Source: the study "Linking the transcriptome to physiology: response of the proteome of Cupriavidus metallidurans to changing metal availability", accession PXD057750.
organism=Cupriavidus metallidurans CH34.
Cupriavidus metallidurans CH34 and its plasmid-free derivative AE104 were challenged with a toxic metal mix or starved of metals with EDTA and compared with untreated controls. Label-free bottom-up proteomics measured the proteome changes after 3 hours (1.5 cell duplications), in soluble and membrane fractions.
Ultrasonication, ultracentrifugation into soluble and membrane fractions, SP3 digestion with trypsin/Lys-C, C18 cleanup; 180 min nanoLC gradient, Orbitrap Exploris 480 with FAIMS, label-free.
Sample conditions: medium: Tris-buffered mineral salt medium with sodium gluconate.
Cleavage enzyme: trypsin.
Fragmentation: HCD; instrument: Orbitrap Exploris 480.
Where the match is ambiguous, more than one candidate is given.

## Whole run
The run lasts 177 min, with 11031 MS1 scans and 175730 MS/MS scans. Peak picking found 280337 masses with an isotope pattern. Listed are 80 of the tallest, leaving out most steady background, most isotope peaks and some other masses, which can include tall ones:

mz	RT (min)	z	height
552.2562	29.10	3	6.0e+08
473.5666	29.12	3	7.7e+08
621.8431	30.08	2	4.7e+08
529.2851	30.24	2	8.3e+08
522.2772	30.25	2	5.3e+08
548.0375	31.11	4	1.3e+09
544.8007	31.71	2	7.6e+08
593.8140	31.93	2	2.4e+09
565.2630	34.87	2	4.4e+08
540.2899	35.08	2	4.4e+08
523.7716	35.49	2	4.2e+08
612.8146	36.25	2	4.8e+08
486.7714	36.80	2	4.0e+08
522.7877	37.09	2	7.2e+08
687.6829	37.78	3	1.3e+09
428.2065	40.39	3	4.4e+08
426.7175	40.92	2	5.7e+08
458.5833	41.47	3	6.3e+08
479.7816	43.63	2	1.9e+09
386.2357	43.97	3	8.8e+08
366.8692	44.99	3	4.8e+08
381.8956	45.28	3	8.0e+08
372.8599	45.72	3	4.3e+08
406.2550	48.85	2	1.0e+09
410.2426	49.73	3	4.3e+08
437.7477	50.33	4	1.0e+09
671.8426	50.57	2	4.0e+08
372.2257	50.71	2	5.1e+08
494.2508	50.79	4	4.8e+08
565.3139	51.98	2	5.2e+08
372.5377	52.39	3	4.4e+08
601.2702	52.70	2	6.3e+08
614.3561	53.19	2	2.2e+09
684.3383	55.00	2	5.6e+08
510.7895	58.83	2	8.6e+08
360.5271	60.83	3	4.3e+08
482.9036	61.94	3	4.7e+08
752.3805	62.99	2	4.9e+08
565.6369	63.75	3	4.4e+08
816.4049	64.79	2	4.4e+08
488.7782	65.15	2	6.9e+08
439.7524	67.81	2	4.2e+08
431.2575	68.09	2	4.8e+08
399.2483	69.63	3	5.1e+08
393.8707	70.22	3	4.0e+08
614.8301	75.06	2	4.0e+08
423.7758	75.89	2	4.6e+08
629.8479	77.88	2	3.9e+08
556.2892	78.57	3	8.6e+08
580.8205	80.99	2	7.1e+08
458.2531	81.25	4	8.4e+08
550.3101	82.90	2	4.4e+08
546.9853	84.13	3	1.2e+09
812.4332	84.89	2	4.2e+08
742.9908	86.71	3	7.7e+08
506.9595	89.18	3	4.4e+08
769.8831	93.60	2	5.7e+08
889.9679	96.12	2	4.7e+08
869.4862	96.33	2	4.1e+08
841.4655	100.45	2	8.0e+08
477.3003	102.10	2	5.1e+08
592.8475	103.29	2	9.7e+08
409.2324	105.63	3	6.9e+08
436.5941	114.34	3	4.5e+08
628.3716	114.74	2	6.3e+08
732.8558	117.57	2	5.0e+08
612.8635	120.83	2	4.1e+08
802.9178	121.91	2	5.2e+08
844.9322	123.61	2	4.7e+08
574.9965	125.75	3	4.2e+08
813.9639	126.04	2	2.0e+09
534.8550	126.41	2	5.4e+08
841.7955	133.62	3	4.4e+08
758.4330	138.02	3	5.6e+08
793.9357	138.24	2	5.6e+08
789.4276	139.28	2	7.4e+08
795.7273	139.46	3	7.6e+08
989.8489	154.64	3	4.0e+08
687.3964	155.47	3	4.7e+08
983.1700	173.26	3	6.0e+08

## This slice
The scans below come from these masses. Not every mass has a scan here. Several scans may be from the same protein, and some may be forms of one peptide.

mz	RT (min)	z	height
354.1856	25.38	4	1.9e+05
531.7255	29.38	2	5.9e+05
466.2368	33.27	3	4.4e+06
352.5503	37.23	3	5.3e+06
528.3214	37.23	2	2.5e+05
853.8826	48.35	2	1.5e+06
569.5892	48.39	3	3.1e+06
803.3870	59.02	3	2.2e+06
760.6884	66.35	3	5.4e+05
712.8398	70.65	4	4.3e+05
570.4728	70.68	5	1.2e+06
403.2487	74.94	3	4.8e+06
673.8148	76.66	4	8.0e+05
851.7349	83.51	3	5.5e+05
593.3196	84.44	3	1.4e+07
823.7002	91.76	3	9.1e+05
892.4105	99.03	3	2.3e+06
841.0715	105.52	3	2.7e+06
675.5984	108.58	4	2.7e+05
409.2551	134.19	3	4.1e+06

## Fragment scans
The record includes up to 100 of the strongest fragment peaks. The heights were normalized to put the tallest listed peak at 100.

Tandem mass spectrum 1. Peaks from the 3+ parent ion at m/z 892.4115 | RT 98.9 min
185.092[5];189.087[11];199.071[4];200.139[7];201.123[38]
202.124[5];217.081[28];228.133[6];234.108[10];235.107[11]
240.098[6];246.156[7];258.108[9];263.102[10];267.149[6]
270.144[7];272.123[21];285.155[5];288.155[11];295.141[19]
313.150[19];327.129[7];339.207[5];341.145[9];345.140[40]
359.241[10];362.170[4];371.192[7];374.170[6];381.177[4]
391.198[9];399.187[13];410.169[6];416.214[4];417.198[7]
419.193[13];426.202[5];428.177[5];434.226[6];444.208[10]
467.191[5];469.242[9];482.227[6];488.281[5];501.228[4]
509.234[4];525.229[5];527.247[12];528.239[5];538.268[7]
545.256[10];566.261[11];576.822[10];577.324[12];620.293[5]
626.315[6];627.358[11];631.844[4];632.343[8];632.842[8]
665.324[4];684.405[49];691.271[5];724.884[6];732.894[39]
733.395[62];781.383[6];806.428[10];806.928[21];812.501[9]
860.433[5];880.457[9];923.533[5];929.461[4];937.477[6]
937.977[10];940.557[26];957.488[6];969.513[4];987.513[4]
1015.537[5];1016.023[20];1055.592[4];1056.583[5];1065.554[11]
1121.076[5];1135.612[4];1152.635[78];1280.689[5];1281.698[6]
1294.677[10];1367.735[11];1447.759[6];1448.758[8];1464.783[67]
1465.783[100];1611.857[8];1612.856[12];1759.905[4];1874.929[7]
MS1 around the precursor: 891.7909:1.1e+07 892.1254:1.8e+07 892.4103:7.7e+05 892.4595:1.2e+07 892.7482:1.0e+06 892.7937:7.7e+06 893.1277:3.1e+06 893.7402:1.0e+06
Assigned peaks:
mz,ion
627.358,y6+
359.241,y3+
1294.677,y12+
246.156,y2+
957.488,y18++
691.271,b12++
969.513,y9+
Candidate: C(+39.99)PFC(+57.02)DVGHGRPDPLDVNEPGNLAR (prob. 35%)
From: Lipoyl synthase (lipA, Q1LSC9), if the peptide is right

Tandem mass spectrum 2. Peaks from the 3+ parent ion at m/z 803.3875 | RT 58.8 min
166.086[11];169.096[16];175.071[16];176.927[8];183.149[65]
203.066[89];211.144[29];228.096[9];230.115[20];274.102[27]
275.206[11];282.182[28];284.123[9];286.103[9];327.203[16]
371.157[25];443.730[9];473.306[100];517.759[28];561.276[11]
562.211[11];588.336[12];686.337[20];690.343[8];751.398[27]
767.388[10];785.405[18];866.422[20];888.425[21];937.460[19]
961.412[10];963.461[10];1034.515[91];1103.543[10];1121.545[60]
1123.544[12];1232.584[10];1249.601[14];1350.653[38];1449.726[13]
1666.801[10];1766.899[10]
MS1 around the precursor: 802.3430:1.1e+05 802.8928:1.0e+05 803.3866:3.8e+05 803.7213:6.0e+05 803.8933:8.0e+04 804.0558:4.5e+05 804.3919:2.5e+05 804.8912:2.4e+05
Assigned peaks:
mz,ion
473.306,y4+
1034.515,y9+
203.066,b2+
183.149,internal-PI-CO
1121.545,y10+
1350.653,y12+
211.144,internal-PI
282.182,internal-API
517.759,y9++
274.102,b3+
751.398,y6+
371.157,b4+
866.422,y7+
230.115,internal-TQ
937.460,y8+
169.096,internal-AP
175.071,a2+
327.203,internal-PTK
1249.601,y11+
1449.726,y13+
588.336,y5+
562.211,internal-PADYD
561.276,y10++
275.206,y2+
1103.543,y21++
1232.584,y11-NH3+
284.123,internal-DAP
Candidate: SDAPIATSSEVTQSPADYDPTKK (prob. 99%)
From: Lipoyl synthase (lipA, Q1LSC9)

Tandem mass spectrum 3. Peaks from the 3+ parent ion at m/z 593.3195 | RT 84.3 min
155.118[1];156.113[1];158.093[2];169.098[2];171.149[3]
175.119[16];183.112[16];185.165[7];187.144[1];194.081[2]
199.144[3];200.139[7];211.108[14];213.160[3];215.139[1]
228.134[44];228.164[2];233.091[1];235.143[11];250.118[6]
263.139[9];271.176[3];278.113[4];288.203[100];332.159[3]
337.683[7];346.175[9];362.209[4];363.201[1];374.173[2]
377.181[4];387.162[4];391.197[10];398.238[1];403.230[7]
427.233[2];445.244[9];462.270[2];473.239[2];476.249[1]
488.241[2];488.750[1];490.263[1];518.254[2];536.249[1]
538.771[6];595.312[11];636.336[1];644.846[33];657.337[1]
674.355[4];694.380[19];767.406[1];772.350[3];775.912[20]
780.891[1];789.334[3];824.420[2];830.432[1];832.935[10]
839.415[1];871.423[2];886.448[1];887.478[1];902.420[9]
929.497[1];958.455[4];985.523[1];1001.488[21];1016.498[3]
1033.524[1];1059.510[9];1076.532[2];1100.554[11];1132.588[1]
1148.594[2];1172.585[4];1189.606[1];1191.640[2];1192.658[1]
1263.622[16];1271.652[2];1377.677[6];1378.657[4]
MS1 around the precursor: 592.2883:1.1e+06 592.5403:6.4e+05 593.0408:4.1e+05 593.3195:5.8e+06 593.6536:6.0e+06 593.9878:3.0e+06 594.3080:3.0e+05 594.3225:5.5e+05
Assigned peaks:
mz,ion
288.203,y2+
228.134,b2+
644.846,y11++
775.912,y13++
694.380,y12++
175.119,y1+
211.108,b2-NH3+
595.312,y10++
235.143,internal-YV-CO
832.935,y14++
391.197,b3+
263.139,internal-YV
1059.510,y9-NH3+
185.165,internal-VI-CO
337.683,y5++
403.230,y3+
200.139,a2+
250.118,internal-NY-CO
538.771,y9++
278.113,internal-NY
377.181,internal-NYV
387.162,internal-DRD
958.455,y8-NH3+
362.209,internal-YVV
1172.585,y10-NH3+
674.355,y5+
199.144,internal-VV
271.176,y2-NH3+
213.160,internal-VI
171.149,internal-VV-CO
772.350,y6-NH3+
374.173,b3-NH3+
1271.652,y11-NH3+
518.254,y4+
824.420,y14-NH3++
1076.532,y9+
158.093,y1-NH3+
871.423,y7-NH3+
473.239,b4-NH3+
488.241,y8++
462.270,a4+
215.139,internal-IT
187.144,internal-IT-CO
636.336,y11-NH3++
490.263,b4+
657.337,y5-NH3+
363.201,a3+
476.249,internal-NYVV
1189.606,y10+
Candidate: LNYVVITSVDRDDLR (prob. 99%)
From: Lipoyl synthase (lipA, Q1LSC9)

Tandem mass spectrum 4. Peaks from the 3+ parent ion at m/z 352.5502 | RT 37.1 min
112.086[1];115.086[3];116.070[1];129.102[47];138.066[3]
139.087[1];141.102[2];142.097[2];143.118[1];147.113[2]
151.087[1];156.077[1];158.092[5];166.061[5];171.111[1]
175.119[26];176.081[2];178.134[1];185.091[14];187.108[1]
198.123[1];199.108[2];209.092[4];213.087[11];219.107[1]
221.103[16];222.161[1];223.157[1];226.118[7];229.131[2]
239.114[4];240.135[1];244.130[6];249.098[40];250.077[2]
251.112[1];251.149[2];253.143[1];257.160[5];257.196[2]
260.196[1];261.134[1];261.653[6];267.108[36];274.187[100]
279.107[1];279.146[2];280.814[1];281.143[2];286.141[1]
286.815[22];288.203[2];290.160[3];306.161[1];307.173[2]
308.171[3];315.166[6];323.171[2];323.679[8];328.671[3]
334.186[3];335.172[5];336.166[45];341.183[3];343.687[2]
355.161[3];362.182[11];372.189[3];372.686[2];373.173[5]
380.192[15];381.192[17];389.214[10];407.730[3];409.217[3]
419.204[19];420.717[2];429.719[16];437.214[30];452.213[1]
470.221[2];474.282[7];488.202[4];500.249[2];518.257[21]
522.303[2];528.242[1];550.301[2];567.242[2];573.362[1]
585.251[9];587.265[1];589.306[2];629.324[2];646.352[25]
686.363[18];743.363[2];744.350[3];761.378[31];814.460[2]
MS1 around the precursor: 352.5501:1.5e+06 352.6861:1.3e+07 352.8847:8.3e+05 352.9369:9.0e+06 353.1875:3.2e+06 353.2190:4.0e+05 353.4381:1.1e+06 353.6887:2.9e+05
Assigned peaks:
mz,ion
175.119,y1+
686.363,y5+
474.282,y3+
158.092,y1-NH3+
335.172,y5-NH3++
407.730,y6++
288.203,y2+
343.687,y5++
229.131,y3-NH3++
589.306,y4+
814.460,y6+
112.086,imm R-NH3
Candidate: LKKPDWIR (prob. 90%)
From: Lipoyl synthase (lipA, Q1LSC9)
Another precursor seems to contribute: EHLGLPDKEDVR, charge 4, m/z 352.69; its peaks: b2+ 267.108, y2+ 274.187, b3+ 380.192, y3+ 389.214, b4+ 437.214, y4+ 518.257, b5+ 550.301, y5+ 646.352, y6+ 761.378

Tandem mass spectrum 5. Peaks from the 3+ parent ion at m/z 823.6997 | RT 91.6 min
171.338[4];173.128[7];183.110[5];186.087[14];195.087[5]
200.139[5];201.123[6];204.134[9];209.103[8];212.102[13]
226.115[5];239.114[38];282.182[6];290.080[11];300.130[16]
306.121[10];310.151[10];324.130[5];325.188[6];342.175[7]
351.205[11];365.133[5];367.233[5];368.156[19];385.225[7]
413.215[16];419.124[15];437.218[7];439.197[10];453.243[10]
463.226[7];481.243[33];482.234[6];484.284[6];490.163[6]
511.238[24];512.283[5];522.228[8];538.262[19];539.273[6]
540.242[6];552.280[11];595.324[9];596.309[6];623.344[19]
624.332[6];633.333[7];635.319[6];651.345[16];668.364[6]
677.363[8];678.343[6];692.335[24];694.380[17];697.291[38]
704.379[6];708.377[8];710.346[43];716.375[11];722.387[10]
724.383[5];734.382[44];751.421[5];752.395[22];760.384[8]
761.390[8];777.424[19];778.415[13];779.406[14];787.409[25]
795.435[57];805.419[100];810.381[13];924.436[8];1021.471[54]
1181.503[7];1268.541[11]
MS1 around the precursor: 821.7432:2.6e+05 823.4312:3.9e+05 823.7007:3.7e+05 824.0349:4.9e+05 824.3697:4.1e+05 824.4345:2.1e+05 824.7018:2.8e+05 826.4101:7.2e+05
Assigned peaks:
mz,ion
1021.471,y9+
697.291,y6+
511.238,y4+
300.130,b3+
413.215,b4+
419.124,internal-C(+57.02)EE
186.087,b2+
810.381,y7+
1268.541,y11+
351.205,y3+
595.324,b6-H2O+
204.134,y2+
1181.503,y10+
342.175,internal-NNL
325.188,internal-PNI
596.309,b6-NH3+
490.163,internal-C(+57.02)EEA
512.283,b5+
Candidate: ANNLVTVC(+57.02)EEASC(+57.02)PNIGEC(+57.02)FGK (prob. 99%)
From: Lipoyl synthase (lipA, Q1LSC9)

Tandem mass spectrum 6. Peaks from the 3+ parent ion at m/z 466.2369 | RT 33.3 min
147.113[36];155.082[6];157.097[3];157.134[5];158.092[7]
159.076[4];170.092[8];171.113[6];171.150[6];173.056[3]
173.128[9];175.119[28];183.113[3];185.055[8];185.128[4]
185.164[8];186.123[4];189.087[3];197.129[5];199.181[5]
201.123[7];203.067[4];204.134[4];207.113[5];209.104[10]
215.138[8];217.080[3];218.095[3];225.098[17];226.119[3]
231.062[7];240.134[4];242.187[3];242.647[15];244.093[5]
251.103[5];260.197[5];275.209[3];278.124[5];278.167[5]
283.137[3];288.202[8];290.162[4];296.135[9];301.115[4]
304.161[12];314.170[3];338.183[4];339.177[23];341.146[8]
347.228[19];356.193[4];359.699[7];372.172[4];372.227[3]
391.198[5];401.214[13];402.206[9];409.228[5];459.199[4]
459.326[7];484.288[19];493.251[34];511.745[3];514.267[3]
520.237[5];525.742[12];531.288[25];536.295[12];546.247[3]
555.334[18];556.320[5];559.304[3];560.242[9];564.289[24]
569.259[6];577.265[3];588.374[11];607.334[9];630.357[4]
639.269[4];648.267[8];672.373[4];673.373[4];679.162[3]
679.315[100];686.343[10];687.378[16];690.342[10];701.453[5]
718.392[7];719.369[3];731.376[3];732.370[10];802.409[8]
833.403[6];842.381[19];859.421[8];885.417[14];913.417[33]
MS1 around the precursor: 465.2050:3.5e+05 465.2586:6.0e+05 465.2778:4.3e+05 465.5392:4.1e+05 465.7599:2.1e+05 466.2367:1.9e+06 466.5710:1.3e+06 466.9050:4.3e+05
Assigned peaks:
mz,ion
679.315,b7+
147.113,y1+
493.251,b5+
913.417,b9+
564.289,b6+
339.177,b3+
347.228,y3+
842.381,b8+
484.288,y4+
225.098,internal-HS
242.647,y4++
885.417,a9+
525.742,b10++
536.295,a6+
209.104,internal-AH
296.135,internal-AHS
173.128,internal-SL-CO
341.146,internal-PGAD
170.092,b3++
359.699,y6++
718.392,y6+
201.123,internal-SL
569.259,b11++
155.082,a2+
260.197,y2+
278.167,y5++
278.124,internal-AHS-H2O
244.093,internal-GAD
459.199,internal-YAHS
338.183,internal-HSL
183.113,internal-SL-H2O
226.119,internal-PGA
242.187,y2-H2O+
Candidate: (-17.03)-QARPGADYAHSLK (prob. 99%)
From: Lipoyl synthase (lipA, Q1LSC9)

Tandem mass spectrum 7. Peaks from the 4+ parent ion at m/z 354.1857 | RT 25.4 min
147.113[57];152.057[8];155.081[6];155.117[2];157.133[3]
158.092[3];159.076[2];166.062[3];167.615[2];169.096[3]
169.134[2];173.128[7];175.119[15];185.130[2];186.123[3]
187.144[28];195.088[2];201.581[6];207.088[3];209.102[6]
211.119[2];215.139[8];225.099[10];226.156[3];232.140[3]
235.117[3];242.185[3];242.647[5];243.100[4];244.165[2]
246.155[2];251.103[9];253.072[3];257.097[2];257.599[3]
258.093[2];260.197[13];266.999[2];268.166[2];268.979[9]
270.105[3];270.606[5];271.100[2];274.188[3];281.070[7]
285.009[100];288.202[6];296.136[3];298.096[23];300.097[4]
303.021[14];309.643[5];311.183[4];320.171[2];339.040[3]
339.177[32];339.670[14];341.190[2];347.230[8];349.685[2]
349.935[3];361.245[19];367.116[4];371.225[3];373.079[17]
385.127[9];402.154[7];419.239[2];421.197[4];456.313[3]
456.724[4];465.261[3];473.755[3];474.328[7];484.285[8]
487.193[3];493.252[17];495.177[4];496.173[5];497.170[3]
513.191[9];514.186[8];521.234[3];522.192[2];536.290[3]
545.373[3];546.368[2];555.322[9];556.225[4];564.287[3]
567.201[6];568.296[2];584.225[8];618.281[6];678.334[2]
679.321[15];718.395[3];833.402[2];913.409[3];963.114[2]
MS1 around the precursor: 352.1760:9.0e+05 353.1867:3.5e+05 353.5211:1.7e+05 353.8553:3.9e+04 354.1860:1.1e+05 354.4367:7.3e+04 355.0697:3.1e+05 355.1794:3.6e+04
Compared with scan 6, the neutral mass is about 17.02 Da heavier. Shared peaks include that scan's y1+, y2+, y3+, y4+, y4++ and y6+.
Assigned peaks:
mz,ion
147.113,y1+
339.177,b3-NH3+
493.252,b5-NH3+
679.321,b7-NH3+
339.670,b7-H2O++
260.197,y2+
555.322,y5+
484.285,y4+
347.230,y3+
242.647,y4++
456.724,b9-H2O++
421.197,b8-H2O++
311.183,internal-RPG
564.287,b6-NH3+
718.395,y6+
296.136,internal-AHS
487.193,internal-DYAH
242.185,y2-H2O+
913.409,b9-NH3+
349.935,prec-NH3++++
678.334,b7-H2O+
349.685,prec-H2O++++
833.402,y7+
Candidate: QARPGADYAHSLK (prob. 99%)
From: Lipoyl synthase (lipA, Q1LSC9)

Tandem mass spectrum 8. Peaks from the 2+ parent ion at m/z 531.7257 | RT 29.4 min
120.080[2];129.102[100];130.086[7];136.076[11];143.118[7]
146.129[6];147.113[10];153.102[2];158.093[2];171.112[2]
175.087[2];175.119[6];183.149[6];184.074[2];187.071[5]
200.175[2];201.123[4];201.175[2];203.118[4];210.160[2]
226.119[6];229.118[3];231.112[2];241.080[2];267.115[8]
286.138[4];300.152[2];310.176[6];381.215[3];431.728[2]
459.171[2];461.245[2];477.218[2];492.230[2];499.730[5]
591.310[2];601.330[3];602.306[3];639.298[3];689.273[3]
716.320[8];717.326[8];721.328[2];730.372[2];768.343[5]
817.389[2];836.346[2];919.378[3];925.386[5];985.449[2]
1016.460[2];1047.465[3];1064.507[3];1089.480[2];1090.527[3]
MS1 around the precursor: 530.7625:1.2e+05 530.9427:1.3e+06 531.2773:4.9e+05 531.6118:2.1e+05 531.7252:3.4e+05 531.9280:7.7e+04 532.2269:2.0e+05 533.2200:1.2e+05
Assigned peaks:
mz,ion
129.102,y1-H2O+
136.076,imm Y
147.113,y1+
267.115,a2+
130.086,y1-NH3+
310.176,y2+
499.730,prec-CH4SO++
768.343,y6+
689.273,b6-CH4SO+
639.298,y5+
381.215,y3+
120.080,imm F
231.112,b2-CH4SO+
Candidate: M(+15.99)FEEEAYK (prob. 90%)
From: Lipoyl synthase (lipA, Q1LSC9)

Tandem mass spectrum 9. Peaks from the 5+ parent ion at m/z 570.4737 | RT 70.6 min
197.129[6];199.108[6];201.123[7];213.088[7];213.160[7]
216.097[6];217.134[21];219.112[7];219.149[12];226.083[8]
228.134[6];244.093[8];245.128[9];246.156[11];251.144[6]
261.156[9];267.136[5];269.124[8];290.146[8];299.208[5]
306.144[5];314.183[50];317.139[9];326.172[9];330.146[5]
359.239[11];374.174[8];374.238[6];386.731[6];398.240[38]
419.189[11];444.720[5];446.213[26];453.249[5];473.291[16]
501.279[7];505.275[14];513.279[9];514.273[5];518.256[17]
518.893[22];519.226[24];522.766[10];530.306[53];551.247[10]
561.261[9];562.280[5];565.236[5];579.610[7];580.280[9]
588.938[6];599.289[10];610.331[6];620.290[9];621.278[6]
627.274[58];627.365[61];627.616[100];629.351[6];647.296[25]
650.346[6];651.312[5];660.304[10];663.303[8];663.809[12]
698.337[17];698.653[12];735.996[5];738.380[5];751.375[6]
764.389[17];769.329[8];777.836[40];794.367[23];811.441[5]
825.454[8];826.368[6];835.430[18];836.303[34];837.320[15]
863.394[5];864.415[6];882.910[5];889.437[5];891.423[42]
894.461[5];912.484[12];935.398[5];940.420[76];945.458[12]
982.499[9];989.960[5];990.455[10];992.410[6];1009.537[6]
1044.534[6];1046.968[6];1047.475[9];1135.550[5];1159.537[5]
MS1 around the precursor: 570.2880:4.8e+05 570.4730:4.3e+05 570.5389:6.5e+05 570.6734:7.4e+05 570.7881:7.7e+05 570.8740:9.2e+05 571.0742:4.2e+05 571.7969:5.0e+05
Assigned peaks:
mz,ion
940.420,b16++
627.365,y6+
627.274,b16+++
530.306,y5+
314.183,y6++
777.836,b13++
519.226,b13+++ M+1
518.893,b13+++
217.134,internal-PF-CO
473.291,y4+
246.156,y2+
359.239,y3+
551.247,b14+++
660.304,b17+++
990.455,b17++ M+1
326.172,internal-DPL
1047.475,b18++ M+1
317.139,b2+
561.261,b4+
513.279,y5-NH3+
245.128,internal-PF
769.329,b13-NH3++
244.093,internal-NE
269.124,internal-PGN
226.083,internal-NE-H2O
213.088,internal-PD
992.410,b8+
588.938,b15+++
216.097,internal-NE-CO
1046.968,b18++
826.368,b14++
228.134,internal-NL
610.331,y6-NH3+
989.960,b17++
453.249,internal-PGNLA
935.398,b7+
738.380,y7-H2O+
882.910,b15++
565.236,b9++
1135.550,y21-H2O++
Candidate: RC(+57.02)PFC(+57.02)DVGHGRPDPLDVNEPGNLAR (prob. 99%)
From: Lipoyl synthase (lipA, Q1LSC9)

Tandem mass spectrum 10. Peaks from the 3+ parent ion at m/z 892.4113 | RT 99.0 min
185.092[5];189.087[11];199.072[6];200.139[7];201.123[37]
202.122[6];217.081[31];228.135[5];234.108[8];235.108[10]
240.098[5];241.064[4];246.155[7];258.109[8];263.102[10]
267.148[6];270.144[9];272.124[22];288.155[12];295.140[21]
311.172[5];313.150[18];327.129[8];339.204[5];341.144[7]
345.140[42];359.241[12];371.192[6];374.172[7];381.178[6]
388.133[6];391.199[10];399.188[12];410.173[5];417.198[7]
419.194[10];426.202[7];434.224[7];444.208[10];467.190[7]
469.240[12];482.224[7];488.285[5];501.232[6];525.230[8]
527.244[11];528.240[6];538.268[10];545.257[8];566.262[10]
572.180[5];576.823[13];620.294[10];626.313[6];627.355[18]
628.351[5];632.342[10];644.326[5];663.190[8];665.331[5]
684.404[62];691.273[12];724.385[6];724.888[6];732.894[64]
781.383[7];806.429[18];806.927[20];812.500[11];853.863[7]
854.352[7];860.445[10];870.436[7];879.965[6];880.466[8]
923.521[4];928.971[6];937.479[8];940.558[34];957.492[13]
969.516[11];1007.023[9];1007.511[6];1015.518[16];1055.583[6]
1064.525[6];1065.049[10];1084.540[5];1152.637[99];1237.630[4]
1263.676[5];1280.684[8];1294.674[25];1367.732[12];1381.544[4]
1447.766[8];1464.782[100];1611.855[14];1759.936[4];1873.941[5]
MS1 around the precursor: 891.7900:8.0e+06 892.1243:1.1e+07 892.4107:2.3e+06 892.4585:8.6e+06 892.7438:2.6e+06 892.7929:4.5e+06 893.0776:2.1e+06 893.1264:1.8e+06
Assigned peaks:
mz,ion
1294.674,y12+
627.355,y6+
957.492,y18++
691.273,b12++
359.241,y3+
969.516,y9+
860.445,y16++
1007.023,y19++
663.190,b5+
246.155,y2+
870.436,y8+
853.863,b15++
928.971,y17++
1064.525,y20++
388.133,b3+
1084.540,y10+
1381.544,b12+
241.064,b2+
Candidate: C(+39.99)PFC(+57.02)DVGHGRPDPLDVNEPGNLAR (prob. 40%)
From: Lipoyl synthase (lipA, Q1LSC9), if the peptide is right

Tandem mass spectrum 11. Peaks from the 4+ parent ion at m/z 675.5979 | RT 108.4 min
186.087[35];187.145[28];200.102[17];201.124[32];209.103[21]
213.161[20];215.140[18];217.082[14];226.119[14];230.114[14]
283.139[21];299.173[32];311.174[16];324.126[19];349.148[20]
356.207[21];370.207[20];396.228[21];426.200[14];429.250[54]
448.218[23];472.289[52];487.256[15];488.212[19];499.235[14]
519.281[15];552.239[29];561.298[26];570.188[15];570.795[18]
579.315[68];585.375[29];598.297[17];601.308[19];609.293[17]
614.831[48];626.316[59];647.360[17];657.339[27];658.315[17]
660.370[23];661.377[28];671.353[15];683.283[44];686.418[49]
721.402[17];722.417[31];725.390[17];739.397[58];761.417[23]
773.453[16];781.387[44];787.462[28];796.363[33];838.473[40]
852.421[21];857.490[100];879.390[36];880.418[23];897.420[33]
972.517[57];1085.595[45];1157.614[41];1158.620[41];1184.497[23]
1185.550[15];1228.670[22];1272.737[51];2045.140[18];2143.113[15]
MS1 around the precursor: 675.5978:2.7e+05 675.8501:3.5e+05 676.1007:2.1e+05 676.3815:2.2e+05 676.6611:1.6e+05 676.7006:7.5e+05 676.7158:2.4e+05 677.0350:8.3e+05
Assigned peaks:
mz,ion
579.315,y10++
472.289,y4+
614.831,y11++
683.283,b6+
1158.620,y10+ M+1
1157.614,y10+
879.390,b8-H2O+
897.420,b8+
796.363,b7+
299.173,internal-IGQ
722.417,y6+
552.239,b5+
585.375,y5+
1228.670,y11+
209.103,b2+
349.148,internal-GQY
324.126,b3+
570.795,y10-NH3++
598.297,b11++
671.353,prec-NH3++++
Candidate: AHDIDMLTIGQYLAPSNHHLPVTR (prob. 99%)
From: Lipoyl synthase (lipA, Q1LSC9)

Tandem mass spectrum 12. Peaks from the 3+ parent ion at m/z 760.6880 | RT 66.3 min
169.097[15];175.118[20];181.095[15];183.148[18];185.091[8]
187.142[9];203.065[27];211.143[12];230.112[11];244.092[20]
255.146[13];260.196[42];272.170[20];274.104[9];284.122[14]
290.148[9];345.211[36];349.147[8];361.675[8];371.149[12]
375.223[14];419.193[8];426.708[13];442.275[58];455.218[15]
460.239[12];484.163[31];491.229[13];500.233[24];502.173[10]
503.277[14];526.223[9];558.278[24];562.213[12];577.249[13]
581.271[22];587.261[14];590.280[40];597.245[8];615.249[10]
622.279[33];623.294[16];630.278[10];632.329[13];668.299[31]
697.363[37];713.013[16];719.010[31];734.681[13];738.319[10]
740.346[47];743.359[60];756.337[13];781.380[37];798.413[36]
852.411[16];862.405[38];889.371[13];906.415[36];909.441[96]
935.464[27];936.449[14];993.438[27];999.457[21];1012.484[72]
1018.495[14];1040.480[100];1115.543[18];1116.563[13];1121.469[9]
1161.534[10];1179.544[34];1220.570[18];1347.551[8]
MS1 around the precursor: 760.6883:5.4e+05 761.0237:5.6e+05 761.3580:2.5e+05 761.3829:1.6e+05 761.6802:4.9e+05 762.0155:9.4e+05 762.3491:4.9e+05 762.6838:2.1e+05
Compared with scan 2, the neutral mass is about 128.10 Da lighter. The peaks in common include that scan's b2+, b3+ and b4+. Moved by the same mass: scan 2's y4+ to 345.211 (y3+ here), y5+ to 460.239 (y4+ here), y6+ to 623.294 (y5+ here), y7+ to 738.319 (y6+ here), y9+ to 906.415 (y8+ here).
Assigned peaks:
mz,ion
1040.480,b11-H2O+
743.359,b8+
906.415,y8+
345.211,y3+
203.065,b2+
993.438,y9+
623.294,y5+
284.122,internal-DAP
889.371,y8-NH3+
562.213,internal-PADYD
460.239,y4+
371.149,b4+
738.319,y6+
274.104,b3+
Candidate: SDAPIATSSEVTQSPADYDPTK (prob. 90%)
From: Lipoyl synthase (lipA, Q1LSC9)

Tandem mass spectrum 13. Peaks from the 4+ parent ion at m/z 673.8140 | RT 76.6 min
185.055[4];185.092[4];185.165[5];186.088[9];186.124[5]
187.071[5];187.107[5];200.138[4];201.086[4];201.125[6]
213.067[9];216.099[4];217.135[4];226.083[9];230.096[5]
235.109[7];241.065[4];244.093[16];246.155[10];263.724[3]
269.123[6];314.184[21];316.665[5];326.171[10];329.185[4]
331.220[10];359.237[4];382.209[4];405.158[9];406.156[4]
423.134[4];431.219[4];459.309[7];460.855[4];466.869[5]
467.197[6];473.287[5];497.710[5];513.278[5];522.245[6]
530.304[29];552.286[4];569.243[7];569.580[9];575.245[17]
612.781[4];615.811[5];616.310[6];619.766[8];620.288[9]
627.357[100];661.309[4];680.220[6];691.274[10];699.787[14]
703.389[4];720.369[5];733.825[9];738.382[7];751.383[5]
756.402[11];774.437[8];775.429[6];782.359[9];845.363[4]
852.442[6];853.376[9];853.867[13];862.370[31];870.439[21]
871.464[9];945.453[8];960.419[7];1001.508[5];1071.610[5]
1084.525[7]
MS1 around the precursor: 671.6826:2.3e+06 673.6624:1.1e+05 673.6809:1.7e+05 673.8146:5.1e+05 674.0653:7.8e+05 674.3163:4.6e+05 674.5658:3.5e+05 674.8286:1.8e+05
Compared with scan 9, the neutral mass is about 156.11 Da lighter. Recurring here: that scan's y2+, y3+, y4+, y5+, y6+ and y6++. Shifted by that mass, divided by the ion's charge: scan 9's b4+ to 405.158 (b3+ here), b13++ to 699.787 (b12++ here), b13+++ to 466.869 (b12+++ here), b16++ to 862.370 (b15++ here), b16+++ to 575.245 (b15+++ here).
Assigned peaks:
mz,ion
627.357,y6+
862.370,b15++
530.304,y5+
870.439,y8+
314.184,y6++
575.245,b15+++
244.093,internal-NE
699.787,b12++
853.867,b15-NH3++
756.402,y7+
326.171,internal-DPL
246.155,y2+
691.274,b12-NH3++
405.158,b3+
226.083,internal-NE-H2O
853.376,b15-H2O++
738.382,y7-H2O+
1084.525,y10+
960.419,b17-NH3++
852.442,y8-H2O+
269.123,internal-PGN
680.220,b5+
513.278,y5-NH3+
230.096,a2+
466.869,b12+++
473.287,y4+
216.099,internal-NE-CO
423.134,internal-FC(+57.02)D
382.209,internal-PGNL
359.237,y3+
Candidate: C(+57.02)PFC(+57.02)DVGHGRPDPLDVNEPGNLAR (prob. 99%)
From: Lipoyl synthase (lipA, Q1LSC9)

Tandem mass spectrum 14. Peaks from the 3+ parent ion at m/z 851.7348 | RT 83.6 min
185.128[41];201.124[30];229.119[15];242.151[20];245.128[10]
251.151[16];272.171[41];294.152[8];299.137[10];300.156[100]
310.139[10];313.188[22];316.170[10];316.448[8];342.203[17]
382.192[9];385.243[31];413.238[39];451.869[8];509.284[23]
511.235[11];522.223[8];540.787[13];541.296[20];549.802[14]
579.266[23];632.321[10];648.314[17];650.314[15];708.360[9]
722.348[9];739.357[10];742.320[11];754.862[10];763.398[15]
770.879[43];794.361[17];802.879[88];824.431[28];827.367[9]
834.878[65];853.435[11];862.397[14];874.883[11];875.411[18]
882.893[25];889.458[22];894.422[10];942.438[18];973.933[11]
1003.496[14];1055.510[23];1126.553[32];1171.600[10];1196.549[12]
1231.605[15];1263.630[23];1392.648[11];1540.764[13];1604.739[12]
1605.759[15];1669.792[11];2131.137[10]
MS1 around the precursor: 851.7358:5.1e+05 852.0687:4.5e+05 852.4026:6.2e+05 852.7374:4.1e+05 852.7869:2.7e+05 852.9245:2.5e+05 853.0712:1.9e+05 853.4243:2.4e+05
Assigned peaks:
mz,ion
300.156,b3+
802.879,y14-CH4SO++
834.878,y14++
185.128,b2+
272.171,y2+
413.238,b4+
385.243,a4+
313.188,internal-LQA
342.203,internal-LDI
862.397,y7+
1196.549,y10-CH4SO+
1604.739,y14-CH4SO+
310.139,internal-PPD
894.422,b16-H2O++
Candidate: ALDILQAC(+57.02)PPDVM(+15.99)NHNM(+15.99)ETVPR (prob. 90%)
From: Lipoyl synthase (lipA, Q1LSC9)

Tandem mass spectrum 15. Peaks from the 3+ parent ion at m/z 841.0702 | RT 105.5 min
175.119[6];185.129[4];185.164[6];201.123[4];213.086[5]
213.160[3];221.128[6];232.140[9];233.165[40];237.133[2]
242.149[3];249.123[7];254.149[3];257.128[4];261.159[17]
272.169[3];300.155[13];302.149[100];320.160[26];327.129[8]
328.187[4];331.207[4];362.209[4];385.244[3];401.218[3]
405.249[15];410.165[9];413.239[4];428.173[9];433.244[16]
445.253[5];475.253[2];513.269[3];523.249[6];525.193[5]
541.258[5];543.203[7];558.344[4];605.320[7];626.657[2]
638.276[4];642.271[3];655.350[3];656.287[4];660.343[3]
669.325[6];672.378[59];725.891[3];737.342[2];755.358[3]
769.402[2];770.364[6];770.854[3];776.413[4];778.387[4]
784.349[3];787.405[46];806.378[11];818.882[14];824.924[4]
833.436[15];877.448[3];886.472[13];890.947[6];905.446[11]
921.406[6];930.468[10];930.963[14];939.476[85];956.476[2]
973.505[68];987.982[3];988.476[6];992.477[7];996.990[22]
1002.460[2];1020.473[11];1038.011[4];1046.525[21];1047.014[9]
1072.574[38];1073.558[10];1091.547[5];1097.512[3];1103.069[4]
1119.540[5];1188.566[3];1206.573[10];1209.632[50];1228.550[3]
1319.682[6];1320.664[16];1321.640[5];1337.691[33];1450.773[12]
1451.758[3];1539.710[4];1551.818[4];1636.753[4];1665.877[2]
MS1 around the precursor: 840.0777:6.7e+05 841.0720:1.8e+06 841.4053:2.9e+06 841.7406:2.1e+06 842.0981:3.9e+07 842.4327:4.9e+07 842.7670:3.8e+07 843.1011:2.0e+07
Compared with scan 14, this peptide measures about 31.99 Da lighter. Recurring here: that scan's b2+, b3+, b4+ and y2+. Moved by the same mass, divided by the ion's charge: that scan's y14++ to 818.882.
Assigned peaks:
mz,ion
818.882,y14++
300.155,b3+
175.119,y1+
1636.753,y14+
1539.710,y13+
185.129,b2+
413.239,b4+
272.169,y2+
385.244,a4+
1097.512,y9+
1228.550,y10+
Candidate: ALDILQAC(+57.02)PPDVMNHNMETVPR (prob. 90%)
From: Lipoyl synthase (lipA, Q1LSC9)
Another precursor seems to contribute: ATFIVDPDNTIQHVSVNNLNVGR, charge 3, m/z 841.77; its peaks: y2+ 232.140, b3+ 320.160, y3+ 331.207, b4+ 433.244, y4+ 445.253, y6+ 672.378

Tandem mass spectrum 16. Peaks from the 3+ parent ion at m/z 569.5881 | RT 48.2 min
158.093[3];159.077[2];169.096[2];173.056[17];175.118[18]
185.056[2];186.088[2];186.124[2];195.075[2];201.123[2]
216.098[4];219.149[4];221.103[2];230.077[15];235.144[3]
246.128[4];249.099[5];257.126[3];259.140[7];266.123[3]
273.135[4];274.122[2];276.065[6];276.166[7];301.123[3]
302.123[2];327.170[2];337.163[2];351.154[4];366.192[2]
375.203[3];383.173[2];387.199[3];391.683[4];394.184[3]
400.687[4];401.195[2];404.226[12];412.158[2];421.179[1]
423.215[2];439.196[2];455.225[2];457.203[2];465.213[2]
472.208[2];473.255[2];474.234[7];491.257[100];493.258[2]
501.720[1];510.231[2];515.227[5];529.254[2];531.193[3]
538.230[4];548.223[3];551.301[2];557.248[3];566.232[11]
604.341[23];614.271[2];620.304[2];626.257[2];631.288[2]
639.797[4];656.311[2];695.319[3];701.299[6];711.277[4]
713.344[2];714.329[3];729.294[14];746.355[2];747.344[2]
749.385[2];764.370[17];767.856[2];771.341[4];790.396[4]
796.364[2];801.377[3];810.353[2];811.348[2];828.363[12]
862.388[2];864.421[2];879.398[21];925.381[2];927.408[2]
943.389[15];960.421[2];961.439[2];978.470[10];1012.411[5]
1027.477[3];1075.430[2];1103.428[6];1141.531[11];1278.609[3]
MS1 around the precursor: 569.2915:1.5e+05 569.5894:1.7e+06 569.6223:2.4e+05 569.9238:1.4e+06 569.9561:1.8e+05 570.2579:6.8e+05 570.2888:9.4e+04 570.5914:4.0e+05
Assigned peaks:
mz,ion
491.257,y4+
604.341,y5+
879.398,y7+
175.118,y1+
173.056,b2+
764.370,y6+
943.389,b9+
230.077,b3+
729.294,b7+
828.363,b8+
404.226,y3+
1141.531,y9+
566.232,b6+
978.470,y8+
276.166,y2+
474.234,y4-NH3+
259.140,y2-NH3+
276.065,internal-DC(+57.02)
1103.428,b10+
701.299,a7+
515.227,internal-HYVD
639.797,y10++
216.098,internal-SQ
711.277,b7-H2O+
246.128,internal-C(+57.02)I-CO
548.223,b6-H2O+
387.199,y3-NH3+
394.184,internal-GAQH
158.093,y1-NH3+
257.126,internal-GAQ
266.123,internal-QH
695.319,y11-NH3++
767.856,y13++
746.355,y6-H2O+
1075.430,a10+
337.163,internal-AQH
201.123,internal-IS
810.353,b8-H2O+
796.364,y14++
747.344,y6-NH3+
631.288,y10-NH3++
186.088,internal-GGA
925.381,b9-H2O+
961.439,y8-NH3+
274.122,internal-C(+57.02)I
Candidate: DGGAQHYVDC(+57.02)ISQTR (prob. 99%)
From: Lipoyl synthase (lipA, Q1LSC9)

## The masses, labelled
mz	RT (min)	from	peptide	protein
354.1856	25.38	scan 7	QARPGADYAHSLK	lipA
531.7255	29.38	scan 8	M(+15.99)FEEEAYK	lipA
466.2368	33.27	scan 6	(-17.03)-QARPGADYAHSLK	lipA
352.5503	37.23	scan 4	LKKPDWIR	lipA
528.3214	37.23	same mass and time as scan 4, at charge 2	LKKPDWIR	lipA
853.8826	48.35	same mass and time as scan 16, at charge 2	DGGAQHYVDC(+57.02)ISQTR	lipA
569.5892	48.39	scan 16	DGGAQHYVDC(+57.02)ISQTR	lipA
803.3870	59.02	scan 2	SDAPIATSSEVTQSPADYDPTKK	lipA
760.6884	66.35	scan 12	SDAPIATSSEVTQSPADYDPTK	lipA
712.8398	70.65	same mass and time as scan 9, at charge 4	RC(+57.02)PFC(+57.02)DVGHGRPDPLDVNEPGNLAR	lipA
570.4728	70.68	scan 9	RC(+57.02)PFC(+57.02)DVGHGRPDPLDVNEPGNLAR	lipA
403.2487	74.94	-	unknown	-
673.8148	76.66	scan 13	C(+57.02)PFC(+57.02)DVGHGRPDPLDVNEPGNLAR	lipA
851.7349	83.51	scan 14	ALDILQAC(+57.02)PPDVM(+15.99)NHNM(+15.99)ETVPR	lipA
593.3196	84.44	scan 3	LNYVVITSVDRDDLR	lipA
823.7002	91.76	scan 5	ANNLVTVC(+57.02)EEASC(+57.02)PNIGEC(+57.02)FGK	lipA
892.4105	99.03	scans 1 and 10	C(+39.99)PFC(+57.02)DVGHGRPDPLDVNEPGNLAR (only a guess)	lipA, if the peptide is right
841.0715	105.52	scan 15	ALDILQAC(+57.02)PPDVMNHNMETVPR	lipA
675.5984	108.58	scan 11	AHDIDMLTIGQYLAPSNHHLPVTR	lipA
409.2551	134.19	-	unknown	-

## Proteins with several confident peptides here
- Scans 2, 3, 4, 5, 6, 7, 8, 9, 11, 12, 13, 14, 15 and 16: 12 peptides of Lipoyl synthase (lipA, Q1LSC9). These scans cover residues 2-24, 44-51, 70-91, 106-130, 137-166, 188-209, 213-225, 263-286 and 295-302 of its 330 residues. Scans 1 and 10 may belong here too.